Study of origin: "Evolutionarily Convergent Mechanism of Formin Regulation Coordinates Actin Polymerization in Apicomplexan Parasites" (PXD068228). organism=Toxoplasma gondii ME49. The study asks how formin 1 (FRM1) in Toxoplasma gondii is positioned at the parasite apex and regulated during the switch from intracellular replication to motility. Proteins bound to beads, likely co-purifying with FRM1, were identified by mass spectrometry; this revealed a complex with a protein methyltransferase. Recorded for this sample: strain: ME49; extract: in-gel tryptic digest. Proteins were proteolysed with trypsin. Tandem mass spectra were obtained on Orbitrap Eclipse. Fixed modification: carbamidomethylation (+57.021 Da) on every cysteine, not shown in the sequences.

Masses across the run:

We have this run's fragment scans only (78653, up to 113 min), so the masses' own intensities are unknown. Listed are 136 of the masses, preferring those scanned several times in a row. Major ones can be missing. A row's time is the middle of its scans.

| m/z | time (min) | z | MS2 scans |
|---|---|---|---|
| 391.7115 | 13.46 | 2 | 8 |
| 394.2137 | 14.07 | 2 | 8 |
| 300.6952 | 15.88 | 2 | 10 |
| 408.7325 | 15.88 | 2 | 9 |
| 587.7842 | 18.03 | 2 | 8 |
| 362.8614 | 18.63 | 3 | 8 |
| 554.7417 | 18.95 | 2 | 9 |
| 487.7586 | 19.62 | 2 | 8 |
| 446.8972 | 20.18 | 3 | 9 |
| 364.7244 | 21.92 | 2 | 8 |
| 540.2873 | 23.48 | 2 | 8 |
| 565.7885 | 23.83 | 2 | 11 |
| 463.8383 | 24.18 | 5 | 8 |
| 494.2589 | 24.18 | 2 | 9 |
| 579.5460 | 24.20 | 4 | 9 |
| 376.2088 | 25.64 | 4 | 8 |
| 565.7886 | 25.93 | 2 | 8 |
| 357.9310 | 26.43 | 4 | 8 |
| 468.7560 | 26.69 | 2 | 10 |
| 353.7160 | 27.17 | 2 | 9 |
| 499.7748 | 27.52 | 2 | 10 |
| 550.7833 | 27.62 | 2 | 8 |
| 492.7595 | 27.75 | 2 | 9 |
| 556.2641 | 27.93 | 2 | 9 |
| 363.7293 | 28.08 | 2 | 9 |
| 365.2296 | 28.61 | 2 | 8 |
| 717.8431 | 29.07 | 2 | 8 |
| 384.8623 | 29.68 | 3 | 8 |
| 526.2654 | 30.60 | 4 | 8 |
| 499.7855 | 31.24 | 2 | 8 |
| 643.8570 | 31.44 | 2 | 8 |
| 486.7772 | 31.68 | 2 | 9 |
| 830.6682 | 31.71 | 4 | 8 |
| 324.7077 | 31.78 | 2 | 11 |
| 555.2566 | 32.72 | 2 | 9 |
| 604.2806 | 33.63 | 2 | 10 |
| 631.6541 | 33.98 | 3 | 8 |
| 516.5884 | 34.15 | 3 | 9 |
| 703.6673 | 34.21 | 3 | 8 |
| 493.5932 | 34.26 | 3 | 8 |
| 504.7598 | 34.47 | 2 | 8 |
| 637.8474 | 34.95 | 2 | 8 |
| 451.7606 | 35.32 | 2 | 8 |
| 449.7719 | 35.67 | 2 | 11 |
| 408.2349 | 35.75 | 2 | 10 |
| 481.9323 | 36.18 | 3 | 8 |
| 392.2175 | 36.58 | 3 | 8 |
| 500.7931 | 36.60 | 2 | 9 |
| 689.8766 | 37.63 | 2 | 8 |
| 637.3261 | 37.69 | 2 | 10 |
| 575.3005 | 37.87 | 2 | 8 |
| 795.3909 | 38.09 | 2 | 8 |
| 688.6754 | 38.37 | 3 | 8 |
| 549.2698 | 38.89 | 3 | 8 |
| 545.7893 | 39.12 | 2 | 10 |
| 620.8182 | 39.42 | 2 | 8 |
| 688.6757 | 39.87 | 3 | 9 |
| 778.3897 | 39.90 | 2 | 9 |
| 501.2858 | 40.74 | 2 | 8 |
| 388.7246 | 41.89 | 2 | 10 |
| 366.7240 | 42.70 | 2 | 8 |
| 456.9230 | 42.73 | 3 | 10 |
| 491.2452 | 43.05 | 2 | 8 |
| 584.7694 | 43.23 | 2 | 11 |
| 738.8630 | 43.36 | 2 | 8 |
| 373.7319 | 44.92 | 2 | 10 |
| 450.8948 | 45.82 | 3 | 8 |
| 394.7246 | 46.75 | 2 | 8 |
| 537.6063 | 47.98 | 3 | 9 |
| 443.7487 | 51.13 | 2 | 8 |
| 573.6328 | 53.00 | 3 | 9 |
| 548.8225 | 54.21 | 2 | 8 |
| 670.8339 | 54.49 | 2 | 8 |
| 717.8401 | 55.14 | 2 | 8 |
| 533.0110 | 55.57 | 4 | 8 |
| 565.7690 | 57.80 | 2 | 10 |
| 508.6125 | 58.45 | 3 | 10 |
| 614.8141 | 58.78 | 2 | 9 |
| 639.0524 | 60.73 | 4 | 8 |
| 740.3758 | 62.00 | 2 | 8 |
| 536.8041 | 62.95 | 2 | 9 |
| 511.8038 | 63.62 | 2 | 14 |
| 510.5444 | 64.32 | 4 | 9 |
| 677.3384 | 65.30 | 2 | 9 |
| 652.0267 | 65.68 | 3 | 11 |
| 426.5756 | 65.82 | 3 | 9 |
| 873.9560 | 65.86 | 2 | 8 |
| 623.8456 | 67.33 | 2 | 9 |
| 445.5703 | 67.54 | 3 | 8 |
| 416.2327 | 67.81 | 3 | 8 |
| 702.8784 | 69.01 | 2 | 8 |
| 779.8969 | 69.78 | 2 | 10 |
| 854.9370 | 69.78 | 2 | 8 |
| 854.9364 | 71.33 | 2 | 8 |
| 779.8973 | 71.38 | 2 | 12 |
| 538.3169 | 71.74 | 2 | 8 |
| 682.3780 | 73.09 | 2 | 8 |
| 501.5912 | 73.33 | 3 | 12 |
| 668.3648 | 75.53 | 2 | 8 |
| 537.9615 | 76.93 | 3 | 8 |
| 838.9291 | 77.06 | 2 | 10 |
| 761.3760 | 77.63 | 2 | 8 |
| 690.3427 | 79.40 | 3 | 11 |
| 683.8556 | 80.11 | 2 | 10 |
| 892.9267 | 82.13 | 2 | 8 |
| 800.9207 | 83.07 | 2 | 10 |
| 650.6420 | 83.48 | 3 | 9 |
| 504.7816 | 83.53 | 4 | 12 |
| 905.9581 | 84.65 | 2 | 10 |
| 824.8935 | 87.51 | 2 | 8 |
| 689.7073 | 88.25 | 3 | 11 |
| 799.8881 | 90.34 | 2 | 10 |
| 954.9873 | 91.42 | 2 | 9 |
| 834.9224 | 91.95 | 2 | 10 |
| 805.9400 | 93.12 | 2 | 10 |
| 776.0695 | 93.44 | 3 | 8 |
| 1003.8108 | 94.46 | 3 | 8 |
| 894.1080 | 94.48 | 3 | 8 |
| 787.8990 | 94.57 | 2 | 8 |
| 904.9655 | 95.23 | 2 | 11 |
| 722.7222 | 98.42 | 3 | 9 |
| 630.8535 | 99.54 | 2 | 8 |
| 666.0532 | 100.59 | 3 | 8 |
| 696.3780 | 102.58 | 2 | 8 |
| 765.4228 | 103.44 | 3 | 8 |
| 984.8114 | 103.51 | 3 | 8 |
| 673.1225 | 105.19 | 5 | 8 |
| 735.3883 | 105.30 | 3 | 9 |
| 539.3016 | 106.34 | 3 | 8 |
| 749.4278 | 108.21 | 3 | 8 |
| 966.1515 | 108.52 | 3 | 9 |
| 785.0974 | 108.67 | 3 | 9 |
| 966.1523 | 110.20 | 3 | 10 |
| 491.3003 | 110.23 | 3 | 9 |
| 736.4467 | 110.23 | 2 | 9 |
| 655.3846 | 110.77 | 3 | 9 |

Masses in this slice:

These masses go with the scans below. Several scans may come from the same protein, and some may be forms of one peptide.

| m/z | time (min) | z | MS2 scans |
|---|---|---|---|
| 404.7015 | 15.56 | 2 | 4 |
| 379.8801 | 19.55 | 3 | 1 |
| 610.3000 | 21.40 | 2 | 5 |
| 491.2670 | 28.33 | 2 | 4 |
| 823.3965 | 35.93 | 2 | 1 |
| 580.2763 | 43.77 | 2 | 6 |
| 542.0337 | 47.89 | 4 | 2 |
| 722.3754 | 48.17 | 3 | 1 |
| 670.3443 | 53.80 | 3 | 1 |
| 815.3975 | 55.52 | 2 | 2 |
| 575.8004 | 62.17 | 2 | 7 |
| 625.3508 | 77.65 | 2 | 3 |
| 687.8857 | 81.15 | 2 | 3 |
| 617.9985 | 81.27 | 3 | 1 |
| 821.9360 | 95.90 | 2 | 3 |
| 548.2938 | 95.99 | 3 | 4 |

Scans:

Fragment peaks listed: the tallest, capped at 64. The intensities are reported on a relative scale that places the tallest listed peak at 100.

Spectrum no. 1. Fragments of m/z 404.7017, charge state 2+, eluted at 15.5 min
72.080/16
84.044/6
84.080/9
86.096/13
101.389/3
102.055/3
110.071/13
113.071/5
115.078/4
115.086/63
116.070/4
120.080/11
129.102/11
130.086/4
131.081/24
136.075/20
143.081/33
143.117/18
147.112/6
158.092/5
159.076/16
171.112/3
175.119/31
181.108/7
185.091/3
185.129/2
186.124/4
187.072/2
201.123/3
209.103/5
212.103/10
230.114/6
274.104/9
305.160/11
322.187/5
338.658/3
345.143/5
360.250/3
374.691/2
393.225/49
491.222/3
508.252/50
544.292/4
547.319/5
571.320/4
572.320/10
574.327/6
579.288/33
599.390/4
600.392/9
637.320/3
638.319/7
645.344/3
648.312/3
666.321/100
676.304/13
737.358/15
Peak annotations: 175.119 = y1; 322.187 = y2; 393.225 = y3; 508.252 = y4; 579.288 = y5; 666.321 = y6; 737.358 = y7; 143.081 = b2; 230.114 = b3; 158.092 = y1-17; 305.160 = y2-17; 491.222 = y4-17; 648.312 = y6-18; 212.103 = b3-18; 115.086 = a2; 131.081 = internal AS-28; 159.076 = internal AS; 187.072 = internal AD; 274.104 = internal SAD; 345.143 = internal ASAD; 120.080 = imm(F)
Suggested sequence: AASADAFR
Match probability: 0.99

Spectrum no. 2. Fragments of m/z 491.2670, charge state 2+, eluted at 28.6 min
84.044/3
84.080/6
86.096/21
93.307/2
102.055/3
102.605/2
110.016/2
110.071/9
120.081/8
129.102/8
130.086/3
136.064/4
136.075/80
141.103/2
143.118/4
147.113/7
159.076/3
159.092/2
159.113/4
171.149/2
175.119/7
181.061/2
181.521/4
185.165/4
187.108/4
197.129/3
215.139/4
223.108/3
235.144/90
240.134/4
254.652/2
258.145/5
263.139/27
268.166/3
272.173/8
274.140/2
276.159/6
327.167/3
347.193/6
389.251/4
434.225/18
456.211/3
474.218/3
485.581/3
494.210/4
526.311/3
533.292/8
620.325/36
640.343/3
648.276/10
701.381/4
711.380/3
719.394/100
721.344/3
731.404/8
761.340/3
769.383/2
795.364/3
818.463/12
Peak annotations: 147.113 = y1; 276.159 = y2; 347.193 = y3; 434.225 = y4; 533.292 = y5; 620.325 = y6; 719.394 = y7; 818.463 = y8; 263.139 = b2; 129.102 = y1-18; 130.086 = y1-17; 258.145 = y2-18; 701.381 = y7-18; 235.144 = a2; 159.076 = internal SA; 159.113 = internal VS-28; 187.108 = internal VS; 274.140 = internal SVS; 84.044 = imm(E-18); 84.080 = imm(K-17); 102.055 = imm(E); 136.075 = imm(Y)
Suggested sequence: YVVSVSAEK
Match probability: 0.99

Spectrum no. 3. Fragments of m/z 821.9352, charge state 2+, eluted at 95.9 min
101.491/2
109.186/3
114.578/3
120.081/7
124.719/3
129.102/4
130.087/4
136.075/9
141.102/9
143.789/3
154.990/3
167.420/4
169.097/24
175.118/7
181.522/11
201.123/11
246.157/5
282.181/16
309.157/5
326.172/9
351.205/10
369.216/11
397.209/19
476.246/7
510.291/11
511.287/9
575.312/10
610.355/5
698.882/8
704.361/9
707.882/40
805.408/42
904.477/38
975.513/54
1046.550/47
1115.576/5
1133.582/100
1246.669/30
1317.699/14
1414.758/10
Peak annotations: 175.118 = y1; 246.157 = y2; 476.246 = y4; 575.312 = y5; 704.361 = y6; 805.408 = y7; 904.477 = y8; 975.513 = y9; 1046.550 = y10; 1133.582 = y11; 1246.669 = y12; 1317.699 = y13; 1414.758 = y14; 707.882 = y14^2+; 326.172 = b3; 397.209 = b4; 510.291 = b5; 1115.576 = y11-18; 698.882 = y14-18^2+; 201.123 = a2; 369.216 = a4; 141.102 = internal PA-28; 169.097 = internal PA; 282.181 = internal LPA; 511.287 = internal PALSAA
Suggested sequence: DLPALSAAVTEVTEAR
Match probability: 0.99

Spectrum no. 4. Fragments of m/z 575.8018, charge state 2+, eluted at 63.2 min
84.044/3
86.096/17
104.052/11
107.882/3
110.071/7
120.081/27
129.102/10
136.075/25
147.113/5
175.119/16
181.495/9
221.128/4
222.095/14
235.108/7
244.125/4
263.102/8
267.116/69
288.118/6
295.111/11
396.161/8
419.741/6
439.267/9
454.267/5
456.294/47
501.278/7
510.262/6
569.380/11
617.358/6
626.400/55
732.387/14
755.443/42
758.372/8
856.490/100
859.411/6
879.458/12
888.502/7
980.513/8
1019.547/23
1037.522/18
Peak annotations: 175.119 = y1; 456.294 = y4; 569.380 = y5; 626.400 = y6; 755.443 = y7; 856.490 = y8; 1019.547 = y9; 295.111 = b2; 396.161 = b3; 439.267 = y4-17; 419.741 = y8-18^2+; 501.278 = y9-18^2+; 267.116 = a2; 288.118 = internal TEG; 84.044 = imm(E-18); 86.096 = imm(L/I); 104.052 = imm(M); 136.075 = imm(Y)
Suggested sequence: MYTEGLPALR
Match probability: 0.99

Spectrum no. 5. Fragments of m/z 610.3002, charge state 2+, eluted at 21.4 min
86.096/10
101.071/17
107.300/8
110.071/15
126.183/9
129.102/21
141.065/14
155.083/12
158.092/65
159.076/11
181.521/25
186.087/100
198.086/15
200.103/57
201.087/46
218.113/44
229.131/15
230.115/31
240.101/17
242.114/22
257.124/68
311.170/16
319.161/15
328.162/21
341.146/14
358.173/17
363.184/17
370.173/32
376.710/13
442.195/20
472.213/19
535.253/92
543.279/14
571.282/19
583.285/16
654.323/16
Peak annotations: 218.113 = y2; 319.161 = y3; 186.087 = b2; 257.124 = b3; 328.162 = b4; 472.213 = b6; 571.282 = b7; 200.103 = y2-18; 201.087 = y2-17; 358.173 = y4-18; 240.101 = b3-17; 654.323 = b8-18; 158.092 = a2; 229.131 = a3; 141.065 = internal AS-18; 159.076 = internal AS; 230.115 = internal TQ; 101.071 = imm(Q)
Suggested sequence: NAAASGVTATGTQA
Match probability: 0.99

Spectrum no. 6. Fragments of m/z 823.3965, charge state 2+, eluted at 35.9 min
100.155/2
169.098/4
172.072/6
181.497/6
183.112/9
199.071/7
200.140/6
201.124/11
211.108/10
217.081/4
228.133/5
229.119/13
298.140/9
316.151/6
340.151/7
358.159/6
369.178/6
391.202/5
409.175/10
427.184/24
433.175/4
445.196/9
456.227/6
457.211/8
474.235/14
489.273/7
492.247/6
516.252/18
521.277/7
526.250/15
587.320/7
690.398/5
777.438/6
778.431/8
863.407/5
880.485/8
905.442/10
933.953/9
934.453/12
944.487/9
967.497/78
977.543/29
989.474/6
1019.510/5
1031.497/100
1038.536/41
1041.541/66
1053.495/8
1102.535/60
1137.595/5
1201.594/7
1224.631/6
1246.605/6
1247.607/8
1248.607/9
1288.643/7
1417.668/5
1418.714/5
Peak annotations: 863.407 = y7; 934.453 = y8; 1031.497 = y9; 516.252 = y9^2+; 1102.535 = y10; 1201.594 = y11; 1288.643 = y12; 1417.668 = y13; 229.119 = b2; 358.159 = b3; 445.196 = b4; 967.497 = y9-64; 1038.536 = y10-64; 1224.631 = y12-64; 211.108 = b2-18; 340.151 = b3-18; 427.184 = b4-18; 526.250 = b5-18; 201.124 = a2; 298.140 = internal VES-18; 316.151 = internal VES
Suggested sequence: EVESVAPANVM[+15.9949]EQAR
Match probability: 0.99

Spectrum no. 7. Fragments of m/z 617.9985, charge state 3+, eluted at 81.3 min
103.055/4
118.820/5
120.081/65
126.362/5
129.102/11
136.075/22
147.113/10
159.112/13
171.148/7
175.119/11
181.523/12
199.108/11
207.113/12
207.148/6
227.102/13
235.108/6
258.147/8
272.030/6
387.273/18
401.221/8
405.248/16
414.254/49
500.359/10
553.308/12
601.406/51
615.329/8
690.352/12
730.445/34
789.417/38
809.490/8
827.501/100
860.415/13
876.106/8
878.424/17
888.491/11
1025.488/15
Peak annotations: 175.119 = y1; 387.273 = y3; 500.359 = y4; 601.406 = y5; 730.445 = y6; 827.501 = y7; 414.254 = y7^2+; 235.108 = b2; 878.424 = b8; 1025.488 = b9; 809.490 = y7-18; 405.248 = y7-18^2+; 860.415 = b8-18; 207.113 = a2; 199.108 = internal PE-28; 227.102 = internal PE; 120.081 = imm(F); 136.075 = imm(Y)
Suggested sequence: YADKIAESFPETILVR
Match probability: 0.99

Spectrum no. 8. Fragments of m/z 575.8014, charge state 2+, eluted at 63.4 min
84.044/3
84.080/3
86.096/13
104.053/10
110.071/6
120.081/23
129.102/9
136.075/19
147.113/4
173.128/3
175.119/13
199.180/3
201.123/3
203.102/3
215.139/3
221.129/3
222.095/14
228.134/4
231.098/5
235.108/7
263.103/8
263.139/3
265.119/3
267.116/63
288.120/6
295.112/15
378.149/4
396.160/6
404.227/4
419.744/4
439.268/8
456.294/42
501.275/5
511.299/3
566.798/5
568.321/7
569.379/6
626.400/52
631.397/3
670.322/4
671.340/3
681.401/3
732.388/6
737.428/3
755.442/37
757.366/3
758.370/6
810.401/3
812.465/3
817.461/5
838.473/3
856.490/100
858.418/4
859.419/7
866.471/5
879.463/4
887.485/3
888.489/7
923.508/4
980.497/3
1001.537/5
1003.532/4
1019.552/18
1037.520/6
The same precursor as scan 4 and at about the same time. Recurring here: scan 4's b3, y1, y4, y5, y6, y7, y8 and y9.
Peak annotations: 175.119 = y1; 456.294 = y4; 569.379 = y5; 626.400 = y6; 755.442 = y7; 856.490 = y8; 1019.552 = y9; 295.112 = b2; 396.160 = b3; 439.268 = y4-17; 737.428 = y7-18; 838.473 = y8-18; 419.744 = y8-18^2+; 1001.537 = y9-18; 501.275 = y9-18^2+; 378.149 = b3-18; 267.116 = a2; 566.798 = precursor-18^2+; 203.102 = internal TE-28; 231.098 = internal TE; 265.119 = internal YT; 288.120 = internal TEG; 84.044 = imm(E-18); 86.096 = imm(L/I); 104.053 = imm(M); 136.075 = imm(Y)
Suggested sequence: MYTEGLPALR
Match probability: 0.99

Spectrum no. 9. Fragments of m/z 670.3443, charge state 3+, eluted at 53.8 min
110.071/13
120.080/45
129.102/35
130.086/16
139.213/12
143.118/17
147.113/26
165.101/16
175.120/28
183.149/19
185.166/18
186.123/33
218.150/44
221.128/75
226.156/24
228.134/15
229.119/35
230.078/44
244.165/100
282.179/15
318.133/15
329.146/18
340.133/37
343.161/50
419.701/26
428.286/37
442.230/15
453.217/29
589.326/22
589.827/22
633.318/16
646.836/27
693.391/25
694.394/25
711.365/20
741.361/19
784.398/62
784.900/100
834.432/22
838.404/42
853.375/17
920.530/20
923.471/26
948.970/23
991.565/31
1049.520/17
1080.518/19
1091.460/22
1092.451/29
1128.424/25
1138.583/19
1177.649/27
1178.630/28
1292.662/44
Peak annotations: 147.113 = y1; 244.165 = y2; 693.391 = y7; 920.530 = y9; 991.565 = y10; 1177.649 = y12; 589.326 = y12^2+; 1292.662 = y13; 646.836 = y13^2+; 784.398 = y15^2+; 229.119 = b2; 343.161 = b3; 442.230 = b4; 129.102 = y1-18; 130.086 = y1-17; 226.156 = y2-18; 329.146 = internal DNV; 120.080 = imm(F); 589.827 = y12^2+ iso1; 784.900 = y15^2+ iso1
Suggested sequence: IDNVFQDGEAARPPSPAPK
Match probability: 0.99

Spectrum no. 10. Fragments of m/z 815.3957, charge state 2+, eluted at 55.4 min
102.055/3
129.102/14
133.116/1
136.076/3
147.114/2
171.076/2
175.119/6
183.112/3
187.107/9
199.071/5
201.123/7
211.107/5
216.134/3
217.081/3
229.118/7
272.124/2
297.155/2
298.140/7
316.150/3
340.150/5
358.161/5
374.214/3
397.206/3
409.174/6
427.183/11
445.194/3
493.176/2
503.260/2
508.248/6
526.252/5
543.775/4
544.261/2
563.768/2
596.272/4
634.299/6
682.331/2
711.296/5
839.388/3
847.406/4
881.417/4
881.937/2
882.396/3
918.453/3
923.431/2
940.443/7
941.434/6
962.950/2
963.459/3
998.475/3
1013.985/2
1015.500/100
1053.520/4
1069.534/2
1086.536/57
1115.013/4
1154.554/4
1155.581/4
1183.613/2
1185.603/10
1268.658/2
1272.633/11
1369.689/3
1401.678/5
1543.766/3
Compared with scan 6, the neutral mass is about 16.00 Da lighter. The peaks in common include scan 6's b2, b3 and b4. Shifted by that mass, divided by the ion's charge: scan 6's y7 to 847.406, y8 to 918.453, y9 to 1015.500, y9^2+ to 508.248, y10 to 1086.536.
Peak annotations: 175.119 = y1; 374.214 = y3; 503.260 = y4; 634.299 = y5; 847.406 = y7; 918.453 = y8; 1015.500 = y9; 508.248 = y9^2+; 1086.536 = y10; 543.775 = y10^2+; 1185.603 = y11; 1272.633 = y12; 1401.678 = y13; 229.118 = b2; 358.161 = b3; 445.194 = b4; 544.261 = b5; 998.475 = y9-17; 211.107 = b2-18; 340.150 = b3-18; 427.183 = b4-18; 526.252 = b5-18; 102.055 = a1; 201.123 = a2; 187.107 = internal SV; 199.071 = internal ES-18; 217.081 = internal ES; 298.140 = internal VES-18; 316.150 = internal VES
Suggested sequence: EVESVAPANVMEQAR
Match probability: 0.99

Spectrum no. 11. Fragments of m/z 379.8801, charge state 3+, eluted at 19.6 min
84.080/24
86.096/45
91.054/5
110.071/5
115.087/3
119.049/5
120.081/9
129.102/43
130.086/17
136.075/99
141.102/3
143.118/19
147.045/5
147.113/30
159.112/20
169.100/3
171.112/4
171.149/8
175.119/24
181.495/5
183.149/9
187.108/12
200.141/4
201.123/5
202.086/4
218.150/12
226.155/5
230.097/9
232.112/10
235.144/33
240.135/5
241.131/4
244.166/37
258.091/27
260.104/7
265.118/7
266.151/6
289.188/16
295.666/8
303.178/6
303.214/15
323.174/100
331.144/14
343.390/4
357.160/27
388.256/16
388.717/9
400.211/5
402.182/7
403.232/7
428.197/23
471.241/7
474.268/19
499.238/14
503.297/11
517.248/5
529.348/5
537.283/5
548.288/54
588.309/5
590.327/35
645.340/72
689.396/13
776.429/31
Relative to scan 2, the neutral mass is about 156.10 Da heavier. Moved by the same mass: that scan's y1 to 303.214 (y2 here), y3 to 503.297 (y4 here), y4 to 590.327 (y5 here), y5 to 689.396 (y6 here), y6 to 776.429 (y7 here).
Peak annotations: 175.119 = y1; 303.214 = y2; 503.297 = y4; 590.327 = y5; 295.666 = y5^2+; 689.396 = y6; 776.429 = y7; 388.717 = y7^2+; 235.144 = a2; 84.080 = imm(K-17); 136.075 = imm(Y)
Suggested sequence: YVVSVSAEKR
Match probability: 0.99

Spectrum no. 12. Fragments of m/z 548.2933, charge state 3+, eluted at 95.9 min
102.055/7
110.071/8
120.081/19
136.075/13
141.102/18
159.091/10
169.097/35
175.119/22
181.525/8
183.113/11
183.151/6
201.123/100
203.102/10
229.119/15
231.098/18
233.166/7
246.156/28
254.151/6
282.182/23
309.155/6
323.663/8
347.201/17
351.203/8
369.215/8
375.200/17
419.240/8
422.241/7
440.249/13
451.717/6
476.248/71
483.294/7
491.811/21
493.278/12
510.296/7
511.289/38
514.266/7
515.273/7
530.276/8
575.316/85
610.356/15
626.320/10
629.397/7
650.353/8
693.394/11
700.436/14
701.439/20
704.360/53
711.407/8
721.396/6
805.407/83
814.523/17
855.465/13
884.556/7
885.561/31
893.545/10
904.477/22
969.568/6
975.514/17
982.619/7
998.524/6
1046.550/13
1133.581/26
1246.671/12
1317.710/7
The same neutral mass as scan 3, in a different charge state and at about the same time. Shared peaks include that scan's y6, y7, y8, y9, y10, y11, y12 and y13.
Peak annotations: 175.119 = y1; 246.156 = y2; 375.200 = y3; 476.248 = y4; 575.316 = y5; 704.360 = y6; 805.407 = y7; 904.477 = y8; 975.514 = y9; 1046.550 = y10; 1133.581 = y11; 1246.671 = y12; 1317.710 = y13; 229.119 = b2; 510.296 = b5; 650.353 = b7-18; 721.396 = b8-18; 201.123 = a2; 141.102 = internal PA-28; 169.097 = internal PA; 203.102 = internal TE-28; 231.098 = internal TE; 282.182 = internal LPA; 369.215 = internal PALS; 440.249 = internal PALSA; 511.289 = internal PALSAA; 102.055 = imm(E)
Suggested sequence: DLPALSAAVTEVTEAR
Match probability: 0.99

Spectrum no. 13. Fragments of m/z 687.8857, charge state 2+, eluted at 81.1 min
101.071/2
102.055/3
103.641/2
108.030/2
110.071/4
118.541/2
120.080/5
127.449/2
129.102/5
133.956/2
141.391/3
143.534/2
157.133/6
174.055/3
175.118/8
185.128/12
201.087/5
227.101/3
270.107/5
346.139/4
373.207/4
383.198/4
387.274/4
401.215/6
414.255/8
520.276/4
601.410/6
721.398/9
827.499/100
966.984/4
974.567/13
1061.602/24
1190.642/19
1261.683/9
Against scan 7, this peptide measures about 477.22 Da lighter. Recurring here: that scan's y1, y3, y5, y7 and y7^2+.
Peak annotations: 175.118 = y1; 387.274 = y3; 601.410 = y5; 827.499 = y7; 414.255 = y7^2+; 974.567 = y8; 1061.602 = y9; 1190.642 = y10; 1261.683 = y11; 185.128 = b2; 383.198 = b4-18; 157.133 = a2; 201.087 = internal AE; 227.101 = internal PE; 102.055 = imm(E); 120.080 = imm(F)
Suggested sequence: IAESFPETILVR
Match probability: 0.99

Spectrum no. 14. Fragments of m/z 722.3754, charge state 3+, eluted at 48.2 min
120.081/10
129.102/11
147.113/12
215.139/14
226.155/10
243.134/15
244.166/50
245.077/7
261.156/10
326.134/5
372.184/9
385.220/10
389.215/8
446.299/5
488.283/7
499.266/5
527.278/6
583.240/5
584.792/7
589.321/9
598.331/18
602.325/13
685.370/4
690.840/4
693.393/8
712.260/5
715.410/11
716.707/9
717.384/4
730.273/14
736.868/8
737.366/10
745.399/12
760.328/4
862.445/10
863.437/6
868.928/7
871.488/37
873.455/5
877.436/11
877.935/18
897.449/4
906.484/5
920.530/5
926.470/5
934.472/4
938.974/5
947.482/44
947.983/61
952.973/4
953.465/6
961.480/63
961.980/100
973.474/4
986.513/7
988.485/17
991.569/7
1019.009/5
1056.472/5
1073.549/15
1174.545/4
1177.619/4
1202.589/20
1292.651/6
Compared with scan 9, the neutral mass is about 156.09 Da heavier. Recurring here: that scan's y1, y2, y7, y9, y10, y12^2+ and y13. Shifted by that mass: scan 9's b2 to 385.220 (b3 here), b3 to 499.266 (b4 here), b4 to 598.331 (b5 here).
Peak annotations: 147.113 = y1; 244.166 = y2; 693.393 = y7; 920.530 = y9; 991.569 = y10; 589.321 = y12^2+; 1292.651 = y13; 385.220 = b3; 499.266 = b4; 598.331 = b5; 745.399 = b6; 873.455 = b7; 988.485 = b8; 1174.545 = b10; 736.868 = b13^2+; 877.436 = b16^2+; 961.480 = b18^2+; 129.102 = y1-18; 226.155 = y2-18; 868.928 = b16-17^2+; 952.973 = b18-17^2+; 716.707 = precursor-17^3+; 120.081 = imm(F); 737.366 = b13^2+ iso1; 877.935 = b16^2+ iso1; 961.980 = b18^2+ iso1
Suggested sequence: RIDNVFQDGEAARPPSPAPK
Match probability: 0.99

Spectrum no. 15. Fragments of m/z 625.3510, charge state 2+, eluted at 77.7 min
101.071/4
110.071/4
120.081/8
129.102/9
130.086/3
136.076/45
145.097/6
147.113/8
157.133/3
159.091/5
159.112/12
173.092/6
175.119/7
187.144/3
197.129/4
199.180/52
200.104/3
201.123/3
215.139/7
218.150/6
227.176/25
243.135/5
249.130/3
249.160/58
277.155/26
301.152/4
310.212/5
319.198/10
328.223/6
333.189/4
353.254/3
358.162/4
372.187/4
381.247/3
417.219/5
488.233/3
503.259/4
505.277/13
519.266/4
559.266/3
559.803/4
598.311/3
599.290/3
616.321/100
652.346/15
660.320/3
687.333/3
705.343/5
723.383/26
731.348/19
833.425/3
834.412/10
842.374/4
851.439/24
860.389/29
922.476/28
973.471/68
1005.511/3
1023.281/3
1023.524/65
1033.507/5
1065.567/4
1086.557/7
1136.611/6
Peak annotations: 147.113 = y1; 218.150 = y2; 319.198 = y3; 505.277 = y4; 652.346 = y5; 723.383 = y6; 851.439 = y7; 922.476 = y8; 1023.524 = y9; 1136.611 = y10; 227.176 = b2; 328.223 = b3; 129.102 = y1-18; 130.086 = y1-17; 201.123 = y2-17; 833.425 = y7-18; 834.412 = y7-17; 417.219 = y7-18^2+; 1005.511 = y9-18; 503.259 = y9-18^2+; 559.803 = y10-18^2+; 310.212 = b3-18; 381.247 = b4-18; 1086.557 = b10-17; 199.180 = a2; 145.097 = internal TA-28; 173.092 = internal TA; 187.144 = internal LT-28; 197.129 = internal LT-18; 200.104 = internal AQ; 215.139 = internal LT; 301.152 = internal TAQ; 372.187 = internal TAQA; 101.071 = imm(Q); 120.081 = imm(F); 159.091 = imm(W)
Suggested sequence: LLTAQAFWTAK
Match probability: 0.99
Likely interfering peptide: YLLEDPWGTR, charge 2, m/z 625.31; its peaks: 175.119 = y1; 277.155 = b2; 333.189 = y3; 519.266 = y4; 616.321 = y5; 731.348 = y6; 860.389 = y7; 973.471 = y8

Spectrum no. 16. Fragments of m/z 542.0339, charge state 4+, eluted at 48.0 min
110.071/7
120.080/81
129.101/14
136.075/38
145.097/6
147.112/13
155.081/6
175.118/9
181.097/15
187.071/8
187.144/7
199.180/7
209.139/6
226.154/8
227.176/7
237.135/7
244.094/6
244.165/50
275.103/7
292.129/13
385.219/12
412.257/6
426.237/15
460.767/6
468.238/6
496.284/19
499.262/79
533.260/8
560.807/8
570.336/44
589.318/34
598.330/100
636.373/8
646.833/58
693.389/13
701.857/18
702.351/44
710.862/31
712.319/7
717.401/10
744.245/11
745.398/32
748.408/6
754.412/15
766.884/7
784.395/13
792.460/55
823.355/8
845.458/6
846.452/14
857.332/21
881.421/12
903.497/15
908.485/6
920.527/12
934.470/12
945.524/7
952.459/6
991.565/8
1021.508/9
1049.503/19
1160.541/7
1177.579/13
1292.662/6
The same neutral mass as scan 14, at another charge and at about the same time. Shared peaks include scan 14's b6, y1, y2, y7, y9, y10, y12^2+ and y13.
Peak annotations: 147.112 = y1; 244.165 = y2; 412.257 = y4; 693.389 = y7; 920.527 = y9; 460.767 = y9^2+; 991.565 = y10; 496.284 = y10^2+; 560.807 = y11^2+; 589.318 = y12^2+; 1292.662 = y13; 646.833 = y13^2+; 710.862 = y14^2+; 784.395 = y15^2+; 385.219 = b3; 499.262 = b4; 598.330 = b5; 745.398 = b6; 129.101 = y1-18; 226.154 = y2-18; 903.497 = y9-17; 701.857 = y14-18^2+; 702.351 = y14-17^2+; 570.336 = a5; 717.401 = a6; 187.071 = internal GE; 244.094 = internal QD; 120.080 = imm(F)
Suggested sequence: RIDNVFQDGEAARPPSPAPK
Match probability: 0.99

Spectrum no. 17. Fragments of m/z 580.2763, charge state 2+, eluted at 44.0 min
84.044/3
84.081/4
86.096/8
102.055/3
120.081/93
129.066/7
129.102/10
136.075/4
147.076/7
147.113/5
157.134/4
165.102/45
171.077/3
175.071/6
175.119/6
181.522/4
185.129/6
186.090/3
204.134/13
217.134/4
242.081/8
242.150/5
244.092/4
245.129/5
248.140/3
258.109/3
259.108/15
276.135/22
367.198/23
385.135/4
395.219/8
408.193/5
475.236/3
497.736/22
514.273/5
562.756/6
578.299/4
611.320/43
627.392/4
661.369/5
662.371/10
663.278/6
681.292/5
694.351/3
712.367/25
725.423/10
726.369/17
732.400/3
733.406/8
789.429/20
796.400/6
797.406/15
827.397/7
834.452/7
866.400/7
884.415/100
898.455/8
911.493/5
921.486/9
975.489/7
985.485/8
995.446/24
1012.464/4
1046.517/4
Peak annotations: 147.113 = y1; 204.134 = y2; 367.198 = y3; 611.320 = y5; 712.367 = y6; 827.397 = y7; 884.415 = y8; 276.135 = b2; 129.102 = y1-18; 694.351 = y6-18; 866.400 = y8-18; 995.446 = y9-17; 497.736 = y9-18^2+; 259.108 = b2-17; 248.140 = a2; 217.134 = internal PF-28; 245.129 = internal PF; 408.193 = internal PFY; 84.044 = imm(Q-17); 84.081 = imm(K-17); 120.081 = imm(F); 136.075 = imm(Y)
Suggested sequence: FQGDTPFYGK
Match probability: 0.99

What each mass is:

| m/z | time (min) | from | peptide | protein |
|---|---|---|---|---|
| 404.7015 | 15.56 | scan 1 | AASADAFR | Uncharacterized protein (S8G199) |
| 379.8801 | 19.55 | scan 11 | YVVSVSAEKR | Uncharacterized protein (S8G199) |
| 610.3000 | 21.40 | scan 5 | NAAASGVTATGTQA | Uncharacterized protein (S8G199) |
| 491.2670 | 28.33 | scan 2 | YVVSVSAEK | Uncharacterized protein (S8G199) |
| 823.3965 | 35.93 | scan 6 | EVESVAPANVM[+15.9949]EQAR | Uncharacterized protein (S8G199) |
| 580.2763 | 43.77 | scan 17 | FQGDTPFYGK | Uncharacterized protein (S8G199) |
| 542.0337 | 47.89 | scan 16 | RIDNVFQDGEAARPPSPAPK | Uncharacterized protein (S8G199) |
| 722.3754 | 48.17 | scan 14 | RIDNVFQDGEAARPPSPAPK | Uncharacterized protein (S8G199) |
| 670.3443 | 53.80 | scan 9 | IDNVFQDGEAARPPSPAPK | Uncharacterized protein (S8G199) |
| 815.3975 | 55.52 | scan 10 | EVESVAPANVMEQAR | Uncharacterized protein (S8G199) |
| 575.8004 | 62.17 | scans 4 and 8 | MYTEGLPALR | Uncharacterized protein (S8G199) |
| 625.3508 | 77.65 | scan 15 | LLTAQAFWTAK | Uncharacterized protein (S8G199) |
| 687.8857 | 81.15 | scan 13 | IAESFPETILVR | Uncharacterized protein (S8G199) |
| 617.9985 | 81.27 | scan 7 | YADKIAESFPETILVR | Uncharacterized protein (S8G199) |
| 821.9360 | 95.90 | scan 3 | DLPALSAAVTEVTEAR | Uncharacterized protein (S8G199) |
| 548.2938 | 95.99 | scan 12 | DLPALSAAVTEVTEAR | Uncharacterized protein (S8G199) |

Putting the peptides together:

- Scans 1, 2, 3, 4, 5, 6, 7, 8, 9, 10, 11, 12, 13, 14, 15, 16 and 17: 13 peptides of Uncharacterized protein (TGME49_278720, S8G199). These scans cover residues 155-164, 167-176, 256-265, 272-287, 357-375, 392-406, 493-512, 559-574 and 642-655 of its 655 residues.